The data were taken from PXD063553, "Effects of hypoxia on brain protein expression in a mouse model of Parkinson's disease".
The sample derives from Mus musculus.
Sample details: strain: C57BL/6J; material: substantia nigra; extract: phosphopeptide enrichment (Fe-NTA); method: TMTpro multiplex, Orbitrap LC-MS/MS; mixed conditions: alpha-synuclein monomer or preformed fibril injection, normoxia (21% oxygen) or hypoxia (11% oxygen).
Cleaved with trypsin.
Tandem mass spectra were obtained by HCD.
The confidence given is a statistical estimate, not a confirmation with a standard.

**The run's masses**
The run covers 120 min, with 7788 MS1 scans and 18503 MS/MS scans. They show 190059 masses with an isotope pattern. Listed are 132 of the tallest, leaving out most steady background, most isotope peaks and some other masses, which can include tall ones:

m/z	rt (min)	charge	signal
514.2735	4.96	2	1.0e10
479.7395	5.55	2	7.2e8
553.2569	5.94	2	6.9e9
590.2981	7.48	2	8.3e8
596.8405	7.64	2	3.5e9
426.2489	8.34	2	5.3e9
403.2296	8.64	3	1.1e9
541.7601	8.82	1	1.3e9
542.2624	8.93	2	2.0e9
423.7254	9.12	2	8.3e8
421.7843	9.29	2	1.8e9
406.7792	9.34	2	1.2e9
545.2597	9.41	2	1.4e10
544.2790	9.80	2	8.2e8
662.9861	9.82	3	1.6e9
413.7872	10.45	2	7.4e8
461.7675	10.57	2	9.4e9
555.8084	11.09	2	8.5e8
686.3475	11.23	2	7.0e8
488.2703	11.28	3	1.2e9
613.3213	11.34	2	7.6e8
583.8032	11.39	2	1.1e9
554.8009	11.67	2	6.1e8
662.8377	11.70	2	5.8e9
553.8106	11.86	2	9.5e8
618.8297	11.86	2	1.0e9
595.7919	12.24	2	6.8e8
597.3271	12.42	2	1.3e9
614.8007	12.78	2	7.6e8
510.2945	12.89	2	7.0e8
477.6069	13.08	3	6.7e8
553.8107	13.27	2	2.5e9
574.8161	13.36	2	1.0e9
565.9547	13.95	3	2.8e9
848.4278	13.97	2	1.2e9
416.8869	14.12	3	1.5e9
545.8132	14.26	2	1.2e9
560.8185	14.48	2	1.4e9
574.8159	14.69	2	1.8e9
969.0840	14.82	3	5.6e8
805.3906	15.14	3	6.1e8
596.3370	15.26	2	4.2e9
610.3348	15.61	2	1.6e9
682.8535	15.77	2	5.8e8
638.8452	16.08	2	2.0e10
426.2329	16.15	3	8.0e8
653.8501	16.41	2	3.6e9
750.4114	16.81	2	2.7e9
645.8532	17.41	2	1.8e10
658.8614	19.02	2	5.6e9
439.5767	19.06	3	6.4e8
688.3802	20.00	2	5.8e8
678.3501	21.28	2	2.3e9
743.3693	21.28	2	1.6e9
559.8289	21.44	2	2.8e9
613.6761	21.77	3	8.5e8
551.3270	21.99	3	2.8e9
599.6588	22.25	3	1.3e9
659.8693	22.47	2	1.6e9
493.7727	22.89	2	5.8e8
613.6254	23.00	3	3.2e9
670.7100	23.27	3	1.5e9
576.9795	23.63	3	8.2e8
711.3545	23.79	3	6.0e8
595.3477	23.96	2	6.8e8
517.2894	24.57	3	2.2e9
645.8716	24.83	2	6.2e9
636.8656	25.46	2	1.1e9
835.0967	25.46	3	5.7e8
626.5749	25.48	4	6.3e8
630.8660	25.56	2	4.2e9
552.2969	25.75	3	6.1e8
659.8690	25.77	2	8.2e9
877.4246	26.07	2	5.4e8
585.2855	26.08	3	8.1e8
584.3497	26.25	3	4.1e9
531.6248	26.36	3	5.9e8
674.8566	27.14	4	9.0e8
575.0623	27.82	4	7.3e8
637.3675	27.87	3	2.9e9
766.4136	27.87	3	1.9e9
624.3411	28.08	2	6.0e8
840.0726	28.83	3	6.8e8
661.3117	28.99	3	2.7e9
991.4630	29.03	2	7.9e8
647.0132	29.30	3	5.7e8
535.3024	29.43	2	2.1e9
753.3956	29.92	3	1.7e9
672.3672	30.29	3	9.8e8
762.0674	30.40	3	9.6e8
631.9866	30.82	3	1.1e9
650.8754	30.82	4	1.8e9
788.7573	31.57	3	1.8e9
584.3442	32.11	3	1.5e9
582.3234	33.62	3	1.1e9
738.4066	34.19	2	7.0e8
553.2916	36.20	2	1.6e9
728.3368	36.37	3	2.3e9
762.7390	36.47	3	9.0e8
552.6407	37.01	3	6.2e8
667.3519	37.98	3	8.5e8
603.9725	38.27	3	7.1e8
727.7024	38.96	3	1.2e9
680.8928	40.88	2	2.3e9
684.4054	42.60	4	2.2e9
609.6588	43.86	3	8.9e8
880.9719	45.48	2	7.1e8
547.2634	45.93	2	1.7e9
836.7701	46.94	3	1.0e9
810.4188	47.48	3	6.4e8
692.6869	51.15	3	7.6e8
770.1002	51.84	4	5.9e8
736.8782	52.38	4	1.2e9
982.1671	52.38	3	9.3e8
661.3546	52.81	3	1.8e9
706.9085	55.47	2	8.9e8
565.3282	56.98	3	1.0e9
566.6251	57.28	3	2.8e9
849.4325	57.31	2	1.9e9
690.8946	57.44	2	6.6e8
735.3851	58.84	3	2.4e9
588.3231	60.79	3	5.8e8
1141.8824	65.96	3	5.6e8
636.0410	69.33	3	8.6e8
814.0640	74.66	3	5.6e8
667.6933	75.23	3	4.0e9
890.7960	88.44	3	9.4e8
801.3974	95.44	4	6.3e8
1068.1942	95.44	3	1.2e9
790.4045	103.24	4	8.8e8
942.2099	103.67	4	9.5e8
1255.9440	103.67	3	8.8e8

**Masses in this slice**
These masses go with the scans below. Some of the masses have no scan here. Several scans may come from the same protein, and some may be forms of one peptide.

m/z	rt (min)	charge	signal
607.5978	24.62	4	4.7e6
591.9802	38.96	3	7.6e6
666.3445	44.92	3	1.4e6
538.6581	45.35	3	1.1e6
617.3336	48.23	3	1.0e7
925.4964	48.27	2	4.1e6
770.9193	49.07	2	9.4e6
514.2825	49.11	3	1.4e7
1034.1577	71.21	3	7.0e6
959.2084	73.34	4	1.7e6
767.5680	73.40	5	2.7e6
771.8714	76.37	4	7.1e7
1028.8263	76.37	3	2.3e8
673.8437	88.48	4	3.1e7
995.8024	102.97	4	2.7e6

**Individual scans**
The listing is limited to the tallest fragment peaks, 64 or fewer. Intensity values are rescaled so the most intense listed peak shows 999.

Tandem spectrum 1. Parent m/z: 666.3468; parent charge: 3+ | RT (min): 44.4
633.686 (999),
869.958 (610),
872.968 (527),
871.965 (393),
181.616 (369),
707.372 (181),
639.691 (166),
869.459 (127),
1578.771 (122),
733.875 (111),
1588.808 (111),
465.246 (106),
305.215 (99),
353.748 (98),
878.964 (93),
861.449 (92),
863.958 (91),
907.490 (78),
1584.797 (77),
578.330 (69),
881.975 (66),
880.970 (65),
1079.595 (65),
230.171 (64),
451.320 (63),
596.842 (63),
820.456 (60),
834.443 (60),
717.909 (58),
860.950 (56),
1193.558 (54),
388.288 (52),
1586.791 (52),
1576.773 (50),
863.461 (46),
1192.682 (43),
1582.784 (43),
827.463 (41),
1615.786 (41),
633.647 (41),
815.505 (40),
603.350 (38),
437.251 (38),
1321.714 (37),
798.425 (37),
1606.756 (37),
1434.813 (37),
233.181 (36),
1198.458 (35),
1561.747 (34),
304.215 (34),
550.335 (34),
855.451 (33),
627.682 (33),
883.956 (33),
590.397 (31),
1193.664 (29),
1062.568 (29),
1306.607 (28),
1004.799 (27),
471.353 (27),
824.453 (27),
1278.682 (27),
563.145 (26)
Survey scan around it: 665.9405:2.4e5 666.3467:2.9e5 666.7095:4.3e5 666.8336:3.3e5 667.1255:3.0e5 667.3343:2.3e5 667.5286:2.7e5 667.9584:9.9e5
Peak assignments:
451.320	y1
304.215	y2++
353.748	y3++
437.251	y4++
465.246	b1
578.330	b2
707.372	b3
820.456	b4
907.490	b5
590.397	y2-NH3
1079.595	y7-H3PO4
1192.682	y8-H3PO4
596.842	y8-H3PO4++
1321.714	y9-H3PO4
1434.813	y10-H3PO4
717.909	y10-H3PO4++
1193.558	b8-H3PO4
550.335	a2
633.686	p-H3PO4+++
305.215	intact tag
Shortlist:
- [TMTpro]-C[Carbamidomethyl]IELSC[Carbamidomethyl]GS[Phospho]VRK[TMTpro] 0.98
From: Sodium/potassium-transporting ATPase subunit alpha-2 (Atp1a2, Q6PIE5)

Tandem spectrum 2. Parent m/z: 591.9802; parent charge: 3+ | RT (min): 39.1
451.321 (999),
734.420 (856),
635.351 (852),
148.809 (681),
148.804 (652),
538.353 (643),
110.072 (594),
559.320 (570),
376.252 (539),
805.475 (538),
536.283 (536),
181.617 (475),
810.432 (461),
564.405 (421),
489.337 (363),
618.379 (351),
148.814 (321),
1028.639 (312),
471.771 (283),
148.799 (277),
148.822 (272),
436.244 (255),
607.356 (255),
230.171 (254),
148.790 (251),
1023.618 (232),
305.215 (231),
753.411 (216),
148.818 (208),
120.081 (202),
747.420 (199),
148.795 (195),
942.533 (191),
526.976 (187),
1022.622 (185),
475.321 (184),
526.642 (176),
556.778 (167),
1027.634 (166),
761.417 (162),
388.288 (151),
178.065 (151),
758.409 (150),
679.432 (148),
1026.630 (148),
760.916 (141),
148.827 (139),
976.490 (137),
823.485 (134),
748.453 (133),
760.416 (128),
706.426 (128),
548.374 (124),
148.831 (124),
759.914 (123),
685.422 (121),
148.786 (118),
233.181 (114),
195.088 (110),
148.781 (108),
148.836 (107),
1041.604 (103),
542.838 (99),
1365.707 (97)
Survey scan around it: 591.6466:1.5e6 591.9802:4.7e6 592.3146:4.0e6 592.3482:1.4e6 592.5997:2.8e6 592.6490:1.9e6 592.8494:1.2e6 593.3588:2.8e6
Peak assignments:
451.321	y1
564.405	y2
679.432	y3
376.252	b1
536.283	b2
635.351	b3
734.420	b4
436.244	b5++
748.453	y4-H3PO4
805.475	y5-H3PO4
942.533	y6-H3PO4
471.771	y6-H3PO4++
1041.604	y7-H3PO4
556.778	b8-H3PO4++
607.356	a3
706.426	a4
559.320	p-H3PO4+++
195.088	HG internal
110.072	H immonium
305.215	intact tag
Shortlist:
- [TMTpro]-AC[Carbamidomethyl]VVHGS[Phospho]DLK[TMTpro] 0.99
From: Sodium/potassium-transporting ATPase subunit alpha-2 (Atp1a2, Q6PIE5) (or a close relative)

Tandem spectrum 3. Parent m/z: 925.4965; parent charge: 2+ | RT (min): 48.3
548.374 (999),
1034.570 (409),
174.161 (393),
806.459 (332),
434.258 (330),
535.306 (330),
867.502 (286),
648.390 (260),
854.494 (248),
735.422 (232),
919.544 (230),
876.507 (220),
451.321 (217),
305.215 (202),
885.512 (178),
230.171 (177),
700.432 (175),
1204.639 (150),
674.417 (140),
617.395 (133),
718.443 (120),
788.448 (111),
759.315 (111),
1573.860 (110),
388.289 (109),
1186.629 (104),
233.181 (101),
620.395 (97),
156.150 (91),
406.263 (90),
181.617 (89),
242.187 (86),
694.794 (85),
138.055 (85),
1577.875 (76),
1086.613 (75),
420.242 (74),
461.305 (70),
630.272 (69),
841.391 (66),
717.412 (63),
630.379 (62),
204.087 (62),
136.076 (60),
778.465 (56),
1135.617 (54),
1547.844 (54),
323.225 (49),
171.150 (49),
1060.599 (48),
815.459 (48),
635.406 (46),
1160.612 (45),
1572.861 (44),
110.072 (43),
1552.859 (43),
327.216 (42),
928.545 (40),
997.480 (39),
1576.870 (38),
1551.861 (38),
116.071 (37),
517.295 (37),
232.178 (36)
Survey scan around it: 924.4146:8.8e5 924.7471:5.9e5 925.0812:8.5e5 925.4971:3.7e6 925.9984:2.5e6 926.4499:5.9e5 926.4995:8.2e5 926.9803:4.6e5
Peak assignments:
451.321	y1
548.374	y2
434.258	b1
535.306	b2
648.390	b3
735.422	b4
806.459	b5
919.544	b6
1034.570	b7
1135.617	b8
617.395	y3-H3PO4
718.443	y4-H3PO4
517.295	b2-H2O
630.379	b3-H2O
717.412	b4-H2O
788.448	b5-H2O
1204.639	b9-H3PO4
406.263	a1
620.395	a3
778.465	a5
876.507	p-H3PO4++
305.215	intact tag
Shortlist:
- [TMTpro]-ETISAIDTS[Phospho]PK[TMTpro] 0.98
From: Protein shisa-6 (Shisa6, Q3UH99)

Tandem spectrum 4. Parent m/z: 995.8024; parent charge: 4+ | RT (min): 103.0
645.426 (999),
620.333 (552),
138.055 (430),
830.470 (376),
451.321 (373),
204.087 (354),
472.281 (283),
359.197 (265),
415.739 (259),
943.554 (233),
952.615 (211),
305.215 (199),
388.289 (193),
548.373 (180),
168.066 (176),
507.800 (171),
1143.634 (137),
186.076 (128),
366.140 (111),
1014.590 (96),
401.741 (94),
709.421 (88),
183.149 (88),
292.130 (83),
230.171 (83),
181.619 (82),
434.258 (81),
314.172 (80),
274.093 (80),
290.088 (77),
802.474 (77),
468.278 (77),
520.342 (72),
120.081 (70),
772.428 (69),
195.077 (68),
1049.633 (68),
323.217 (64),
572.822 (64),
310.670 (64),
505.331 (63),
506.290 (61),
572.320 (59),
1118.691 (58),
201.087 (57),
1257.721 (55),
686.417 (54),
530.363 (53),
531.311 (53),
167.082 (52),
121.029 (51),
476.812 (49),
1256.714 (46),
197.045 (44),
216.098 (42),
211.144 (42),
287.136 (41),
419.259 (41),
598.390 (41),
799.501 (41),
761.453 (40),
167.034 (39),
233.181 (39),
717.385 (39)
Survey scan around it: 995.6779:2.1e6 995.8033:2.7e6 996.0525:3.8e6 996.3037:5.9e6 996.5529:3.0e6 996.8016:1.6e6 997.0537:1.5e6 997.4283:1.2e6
Peak assignments:
451.321	y1
548.373	y2
645.426	y3
323.217	y3++
952.615	y6
476.812	y6++
419.259	b1
506.290	b2
620.333	b3
717.385	b4
830.470	b5
943.554	b6
1014.590	b7
1143.634	b8
1256.714	b9
530.363	y2-H2O
1118.691	y8-H3PO4
802.474	a5
183.149	PI-CO internal
201.087	AE internal
211.144	PI internal
216.098	SQ internal
287.136	SQA internal
314.172	IAE internal
520.342	SK[TMTpro] internal
305.215	intact tag
1257.721	b9 M+1
Shortlist:
- [TMTpro]-NSNPIIAELSQAMNSGTVLSK[TMTpro]PS[Phospho]PPLPPK[TMTpro] 0.75
- [TMTpro]-NSNPIIAELSQAMNS[Phospho]GTVLSK[TMTpro]PSPPLPPK[TMTpro] 0.05
- [TMTpro]-NSNPIIAELS[Phospho]QAMNSGTVLSK[TMTpro]PSPPLPPK[TMTpro] 0.05
Too few site-determining ions to place the modification firmly.
From: Phosphatase and actin regulator 4 (Phactr4, Q501J7)

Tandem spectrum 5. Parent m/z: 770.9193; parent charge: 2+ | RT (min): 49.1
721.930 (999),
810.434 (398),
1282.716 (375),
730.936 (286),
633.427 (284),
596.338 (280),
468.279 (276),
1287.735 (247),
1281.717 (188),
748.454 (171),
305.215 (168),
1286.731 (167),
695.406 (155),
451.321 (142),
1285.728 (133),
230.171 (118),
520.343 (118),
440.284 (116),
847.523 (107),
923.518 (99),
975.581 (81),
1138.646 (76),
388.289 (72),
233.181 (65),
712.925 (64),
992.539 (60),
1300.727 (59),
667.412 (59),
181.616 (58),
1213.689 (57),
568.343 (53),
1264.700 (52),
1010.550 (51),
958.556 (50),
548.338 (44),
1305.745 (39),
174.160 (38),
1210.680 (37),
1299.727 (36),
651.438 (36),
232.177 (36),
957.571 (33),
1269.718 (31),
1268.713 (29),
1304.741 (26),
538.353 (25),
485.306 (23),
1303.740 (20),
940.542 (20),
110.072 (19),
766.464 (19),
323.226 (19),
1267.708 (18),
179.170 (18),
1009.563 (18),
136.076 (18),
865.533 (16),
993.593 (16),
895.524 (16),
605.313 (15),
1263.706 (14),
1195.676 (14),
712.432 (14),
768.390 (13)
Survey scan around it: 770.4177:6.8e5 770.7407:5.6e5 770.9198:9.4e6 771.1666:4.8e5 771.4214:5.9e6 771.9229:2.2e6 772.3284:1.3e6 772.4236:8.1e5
Peak assignments:
451.321	y1
468.279	b1
596.338	b2
695.406	b3
810.434	b4
923.518	b5
520.343	y2-H3PO4
633.427	y3-H3PO4
748.454	y4-H3PO4
847.523	y5-H3PO4
975.581	y6-H3PO4
992.539	b6-H3PO4
440.284	a1
568.343	a2
667.412	a3
895.524	a5
721.930	p-H3PO4++
136.076	Y immonium
305.215	intact tag
Shortlist:
- [TMTpro]-YQVDLS[Phospho]K[TMTpro] 0.99
From: Sodium/potassium-transporting ATPase subunit alpha-2 (Atp1a2, Q6PIE5)

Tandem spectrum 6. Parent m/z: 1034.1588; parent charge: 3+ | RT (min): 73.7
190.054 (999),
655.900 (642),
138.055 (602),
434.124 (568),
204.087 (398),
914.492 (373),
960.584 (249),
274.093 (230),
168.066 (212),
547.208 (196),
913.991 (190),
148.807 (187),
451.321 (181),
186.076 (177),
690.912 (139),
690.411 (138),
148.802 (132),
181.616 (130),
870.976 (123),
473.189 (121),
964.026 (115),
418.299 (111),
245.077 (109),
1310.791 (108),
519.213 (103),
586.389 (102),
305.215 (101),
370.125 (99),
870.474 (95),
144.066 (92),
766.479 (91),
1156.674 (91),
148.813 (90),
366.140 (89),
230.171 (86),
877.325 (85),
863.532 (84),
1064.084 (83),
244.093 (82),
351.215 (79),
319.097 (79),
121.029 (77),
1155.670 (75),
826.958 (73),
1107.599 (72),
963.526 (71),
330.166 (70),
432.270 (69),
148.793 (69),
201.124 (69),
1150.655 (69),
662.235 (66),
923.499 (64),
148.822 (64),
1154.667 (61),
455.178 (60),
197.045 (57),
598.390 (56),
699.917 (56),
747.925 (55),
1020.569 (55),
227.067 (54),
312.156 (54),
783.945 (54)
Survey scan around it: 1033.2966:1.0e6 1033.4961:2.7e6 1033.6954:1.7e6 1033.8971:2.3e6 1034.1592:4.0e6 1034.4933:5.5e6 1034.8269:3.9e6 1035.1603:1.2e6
Peak assignments:
451.321	y1
598.390	y2
766.479	y4
863.532	y5
432.270	y5++
960.584	y6
1310.791	y9
655.900	y9++
190.054	b1
319.097	b2
434.124	b3
547.208	b4
662.235	b5
877.325	b7
690.411	y10-H3PO4++
747.925	y11-H3PO4++
826.958	y13-H3PO4++
870.474	y14-H3PO4++
913.991	y15-H3PO4++
963.526	y16-H3PO4++
370.125	b3-CH4SO
519.213	a4
201.124	SL internal
227.067	ED-H2O internal
244.093	DQ internal
245.077	ED internal
351.215	PPR internal
473.189	EDID internal
305.215	intact tag
690.912	y10-H3PO4++ M+1
870.976	y14-H3PO4++ M+1
914.492	y15-H3PO4++ M+1
964.026	y16-H3PO4++ M+1
Shortlist:
- [Acetyl]-M[Oxidation]EDIDQSSLVSSSADS[Phospho]PPRPPPAFK[TMTpro] 0.99
From: Reticulon-4 (Rtn4, Q99P72)

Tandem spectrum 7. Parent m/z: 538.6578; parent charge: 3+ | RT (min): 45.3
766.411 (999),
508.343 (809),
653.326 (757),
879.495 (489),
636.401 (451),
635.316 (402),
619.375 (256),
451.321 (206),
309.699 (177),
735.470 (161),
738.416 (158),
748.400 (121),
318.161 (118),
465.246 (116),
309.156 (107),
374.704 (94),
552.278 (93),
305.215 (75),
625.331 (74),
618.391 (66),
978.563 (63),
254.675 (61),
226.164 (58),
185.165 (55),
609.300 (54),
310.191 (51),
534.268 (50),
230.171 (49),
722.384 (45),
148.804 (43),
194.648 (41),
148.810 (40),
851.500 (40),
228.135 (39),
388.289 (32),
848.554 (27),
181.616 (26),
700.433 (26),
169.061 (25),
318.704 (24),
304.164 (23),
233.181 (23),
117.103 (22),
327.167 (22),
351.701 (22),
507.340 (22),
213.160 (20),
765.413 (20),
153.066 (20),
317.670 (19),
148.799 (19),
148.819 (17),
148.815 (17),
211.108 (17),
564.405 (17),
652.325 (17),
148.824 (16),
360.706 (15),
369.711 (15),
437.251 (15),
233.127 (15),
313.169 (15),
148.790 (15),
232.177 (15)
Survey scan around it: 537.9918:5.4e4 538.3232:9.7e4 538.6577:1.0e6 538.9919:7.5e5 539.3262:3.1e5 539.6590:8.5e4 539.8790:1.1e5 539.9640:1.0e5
Peak assignments:
451.321	y1
226.164	y1++
508.343	y2
254.675	y2++
636.401	y3
318.704	y3++
735.470	y4
848.554	y5
465.246	b1
552.278	b2
653.326	b3
766.411	b4
879.495	b5
978.563	b6
618.391	y3-H2O
619.375	y3-NH3
310.191	y3-NH3++
534.268	b2-H2O
635.316	b3-H2O
748.400	b4-H2O
437.251	a1
625.331	a3
738.416	a4
851.500	a5
185.165	LV-CO internal
213.160	LV internal
228.135	VQ internal
305.215	intact tag
Shortlist:
- [TMTpro]-C[Carbamidomethyl]STILVQGK[TMTpro] 0.99
From: Sodium/potassium-transporting ATPase subunit alpha-2 (Atp1a2, Q6PIE5)

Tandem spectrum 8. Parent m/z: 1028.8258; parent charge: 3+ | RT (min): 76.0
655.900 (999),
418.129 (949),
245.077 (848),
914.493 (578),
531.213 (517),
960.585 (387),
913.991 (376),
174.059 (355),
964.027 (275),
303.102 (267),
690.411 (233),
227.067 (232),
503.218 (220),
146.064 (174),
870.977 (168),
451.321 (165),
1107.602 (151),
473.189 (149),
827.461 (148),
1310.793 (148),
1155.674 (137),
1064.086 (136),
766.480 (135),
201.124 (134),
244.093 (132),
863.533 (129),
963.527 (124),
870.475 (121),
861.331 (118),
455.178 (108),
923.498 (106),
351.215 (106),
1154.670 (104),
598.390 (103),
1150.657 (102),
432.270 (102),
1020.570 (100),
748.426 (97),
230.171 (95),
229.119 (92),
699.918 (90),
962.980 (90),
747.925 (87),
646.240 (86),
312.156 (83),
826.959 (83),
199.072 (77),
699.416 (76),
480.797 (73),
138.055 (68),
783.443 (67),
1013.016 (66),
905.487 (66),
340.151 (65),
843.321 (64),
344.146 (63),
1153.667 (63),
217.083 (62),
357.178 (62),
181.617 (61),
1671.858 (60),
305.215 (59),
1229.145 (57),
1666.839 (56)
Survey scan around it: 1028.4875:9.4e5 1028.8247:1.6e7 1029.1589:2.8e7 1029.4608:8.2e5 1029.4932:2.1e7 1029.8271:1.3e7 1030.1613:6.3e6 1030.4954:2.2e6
Against scan 6, this peptide measures about 16.00 Da lighter. The peaks in common include scan 6's y1, y2, y4, y5, y5++, y6, y9 and y9++. Moved by the same mass: scan 6's b1 to 174.059, b2 to 303.102, b3 to 418.129, b4 to 531.213, b5 to 646.240.
Peak assignments:
451.321	y1
598.390	y2
766.480	y4
863.533	y5
432.270	y5++
960.585	y6
480.797	y6++
1310.793	y9
655.900	y9++
962.980	y15++
174.059	b1
303.102	b2
418.129	b3
531.213	b4
646.240	b5
861.331	b7
690.411	y10-H3PO4++
747.925	y11-H3PO4++
783.443	y12-H3PO4++
826.959	y13-H3PO4++
870.475	y14-H3PO4++
913.991	y15-H3PO4++
963.527	y16-H3PO4++
843.321	b7-H2O
146.064	a1
503.218	a4
201.124	SL internal
217.083	ED-CO internal
227.067	ED-H2O internal
229.119	DI internal
244.093	DQ internal
245.077	ED internal
344.146	DID internal
351.215	PPR internal
357.178	IDQ internal
473.189	EDID internal
305.215	intact tag
748.426	y11-H3PO4++ M+1
827.461	y13-H3PO4++ M+1
870.977	y14-H3PO4++ M+1
914.493	y15-H3PO4++ M+1
964.027	y16-H3PO4++ M+1
Shortlist:
- [Acetyl]-MEDIDQSSLVSSSADS[Phospho]PPRPPPAFK[TMTpro] 0.99
From: Reticulon-4 (Rtn4, Q99P72)

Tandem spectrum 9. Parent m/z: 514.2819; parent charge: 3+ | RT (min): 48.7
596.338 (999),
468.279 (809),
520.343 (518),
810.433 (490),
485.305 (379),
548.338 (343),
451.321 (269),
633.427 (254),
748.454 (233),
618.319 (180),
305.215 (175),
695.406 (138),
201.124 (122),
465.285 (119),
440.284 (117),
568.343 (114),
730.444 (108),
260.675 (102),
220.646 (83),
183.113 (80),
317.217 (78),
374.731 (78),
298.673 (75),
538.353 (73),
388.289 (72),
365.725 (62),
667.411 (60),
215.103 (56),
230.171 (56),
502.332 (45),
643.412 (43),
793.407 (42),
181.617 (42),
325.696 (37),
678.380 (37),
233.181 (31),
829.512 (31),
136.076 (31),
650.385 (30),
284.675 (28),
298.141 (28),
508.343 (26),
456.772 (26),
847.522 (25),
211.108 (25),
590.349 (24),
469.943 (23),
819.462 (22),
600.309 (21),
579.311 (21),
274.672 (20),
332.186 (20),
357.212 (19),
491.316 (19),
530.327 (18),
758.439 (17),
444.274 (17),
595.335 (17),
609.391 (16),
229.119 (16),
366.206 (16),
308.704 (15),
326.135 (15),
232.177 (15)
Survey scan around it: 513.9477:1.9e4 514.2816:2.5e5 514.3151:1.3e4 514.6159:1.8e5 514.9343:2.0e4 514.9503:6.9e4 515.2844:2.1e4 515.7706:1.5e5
Same neutral mass as scan 5, at another charge and at about the same time. Recurring here: scan 5's b1, b2, b3, b4 and y1.
Peak assignments:
451.321	y1
618.319	y2
366.206	y3++
468.279	b1
596.338	b2
695.406	b3
810.433	b4
520.343	y2-H3PO4
600.309	y2-H2O
260.675	y2-H3PO4++
633.427	y3-H3PO4
317.217	y3-H3PO4++
748.454	y4-H3PO4
374.731	y4-H3PO4++
847.522	y5-H3PO4
579.311	b2-NH3
678.380	b3-NH3
793.407	b4-NH3
440.284	a1
568.343	a2
667.411	a3
201.124	DL-CO internal
215.103	VD internal
229.119	DL internal
136.076	Y immonium
305.215	intact tag
Shortlist:
- [TMTpro]-YQVDLS[Phospho]K[TMTpro] 0.99
From: Sodium/potassium-transporting ATPase subunit alpha-2 (Atp1a2, Q6PIE5)

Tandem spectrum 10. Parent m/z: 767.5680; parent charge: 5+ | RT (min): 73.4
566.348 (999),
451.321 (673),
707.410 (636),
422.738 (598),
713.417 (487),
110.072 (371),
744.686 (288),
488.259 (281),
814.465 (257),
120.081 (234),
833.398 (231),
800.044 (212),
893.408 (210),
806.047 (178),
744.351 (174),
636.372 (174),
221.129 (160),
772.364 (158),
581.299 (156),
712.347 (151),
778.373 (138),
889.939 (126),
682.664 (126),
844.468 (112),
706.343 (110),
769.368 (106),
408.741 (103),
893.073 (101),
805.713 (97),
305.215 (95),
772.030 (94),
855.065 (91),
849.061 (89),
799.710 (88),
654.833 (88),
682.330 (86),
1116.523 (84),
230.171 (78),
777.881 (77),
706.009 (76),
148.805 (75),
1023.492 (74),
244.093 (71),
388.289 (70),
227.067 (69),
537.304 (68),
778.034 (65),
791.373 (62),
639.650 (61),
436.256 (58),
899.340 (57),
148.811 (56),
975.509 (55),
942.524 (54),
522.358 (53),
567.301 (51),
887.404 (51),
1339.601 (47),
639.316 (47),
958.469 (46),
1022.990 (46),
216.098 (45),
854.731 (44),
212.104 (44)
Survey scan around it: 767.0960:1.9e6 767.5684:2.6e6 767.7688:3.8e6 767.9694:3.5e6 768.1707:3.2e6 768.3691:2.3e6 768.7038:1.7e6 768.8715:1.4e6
Peak assignments:
451.321	y1
566.348	y2
713.417	y3
814.465	y4
942.524	y6
436.256	b1
537.304	b2
636.372	b3
707.410	b4
844.468	b5
422.738	b5++
975.509	b6
488.259	b6++
581.299	b7++
654.833	b8++
712.347	b9++
769.368	b10++
833.398	b11++
889.939	b12++
958.469	b13++
639.316	b13+++
1022.990	b14++
682.330	b14+++
706.009	b15+++
744.351	b16+++
778.034	b17+++
854.731	b19+++
893.073	b20+++
216.098	QS internal
244.093	DQ internal
110.072	H immonium
120.081	F immonium
305.215	intact tag
639.650	b13+++ M+1
682.664	b14+++ M+1
706.343	b15+++ M+1
744.686	b16+++ M+1
778.373	b17+++ M+1
855.065	b19+++ M+1
893.408	b20+++ M+1
1023.492	b14++ M+1
Shortlist:
- [TMTpro]-MTVAHMWFDNQIHEADTTEDQSGATFDK[TMTpro] 0.99
From: Sodium/potassium-transporting ATPase subunit alpha-2 (Atp1a2, Q6PIE5)

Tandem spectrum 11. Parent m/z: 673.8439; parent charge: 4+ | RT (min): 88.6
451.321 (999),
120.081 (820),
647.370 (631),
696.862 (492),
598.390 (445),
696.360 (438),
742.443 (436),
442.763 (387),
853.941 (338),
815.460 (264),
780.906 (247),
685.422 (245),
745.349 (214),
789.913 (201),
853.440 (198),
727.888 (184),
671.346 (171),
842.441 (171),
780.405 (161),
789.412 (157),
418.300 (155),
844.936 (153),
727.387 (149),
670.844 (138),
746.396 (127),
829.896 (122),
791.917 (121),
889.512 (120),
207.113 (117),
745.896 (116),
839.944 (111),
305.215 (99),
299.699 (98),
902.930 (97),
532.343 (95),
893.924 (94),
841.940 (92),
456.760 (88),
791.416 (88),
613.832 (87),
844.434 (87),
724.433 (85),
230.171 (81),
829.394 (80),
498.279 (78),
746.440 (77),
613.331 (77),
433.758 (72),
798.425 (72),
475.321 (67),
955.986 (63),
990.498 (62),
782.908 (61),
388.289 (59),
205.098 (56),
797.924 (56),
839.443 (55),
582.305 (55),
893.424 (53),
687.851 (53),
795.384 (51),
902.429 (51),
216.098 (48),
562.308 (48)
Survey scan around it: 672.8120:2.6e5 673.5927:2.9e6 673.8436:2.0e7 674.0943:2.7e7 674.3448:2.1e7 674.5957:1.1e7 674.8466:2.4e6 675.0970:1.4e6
Peak assignments: none
Shortlist: unassigned

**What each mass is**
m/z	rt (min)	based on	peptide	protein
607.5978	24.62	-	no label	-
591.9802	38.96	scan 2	[TMTpro]-AC[Carbamidomethyl]VVHGS[Phospho]DLK[TMTpro]	Atp1a2 (or a close relative)
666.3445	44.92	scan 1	[TMTpro]-C[Carbamidomethyl]IELSC[Carbamidomethyl]GS[Phospho]VRK[TMTpro]	Atp1a2
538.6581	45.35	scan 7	[TMTpro]-C[Carbamidomethyl]STILVQGK[TMTpro]	Atp1a2
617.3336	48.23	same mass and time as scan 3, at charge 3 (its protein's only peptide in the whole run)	[TMTpro]-ETISAIDTS[Phospho]PK[TMTpro]	Shisa6 (rests on one peptide)
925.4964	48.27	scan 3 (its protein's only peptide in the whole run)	[TMTpro]-ETISAIDTS[Phospho]PK[TMTpro]	Shisa6 (rests on one peptide)
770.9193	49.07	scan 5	[TMTpro]-YQVDLS[Phospho]K[TMTpro]	Atp1a2
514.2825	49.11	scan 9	[TMTpro]-YQVDLS[Phospho]K[TMTpro]	Atp1a2
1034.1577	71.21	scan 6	[Acetyl]-M[Oxidation]EDIDQSSLVSSSADS[Phospho]PPRPPPAFK[TMTpro]	Rtn4
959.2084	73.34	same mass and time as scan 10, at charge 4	[TMTpro]-MTVAHMWFDNQIHEADTTEDQSGATFDK[TMTpro]	Atp1a2
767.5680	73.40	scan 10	[TMTpro]-MTVAHMWFDNQIHEADTTEDQSGATFDK[TMTpro]	Atp1a2
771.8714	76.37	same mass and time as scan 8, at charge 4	[Acetyl]-MEDIDQSSLVSSSADS[Phospho]PPRPPPAFK[TMTpro]	Rtn4
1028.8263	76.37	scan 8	[Acetyl]-MEDIDQSSLVSSSADS[Phospho]PPRPPPAFK[TMTpro]	Rtn4
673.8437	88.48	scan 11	no label	-
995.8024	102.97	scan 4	[TMTpro]-NSNPIIAELSQAMNSGTVLSK[TMTpro]PS[Phospho]PPLPPK[TMTpro] (site uncertain)	Phactr4

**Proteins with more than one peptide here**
- Scans 1, 2, 5, 7, 9 and 10: 5 peptides of Sodium/potassium-transporting ATPase subunit alpha-2 (Atp1a2, Q6PIE5). These scans cover residues 53-59, 384-411, 457-467, 515-523 and 659-668 of its 1020 residues. 1 of the peptides could also come from a close relative.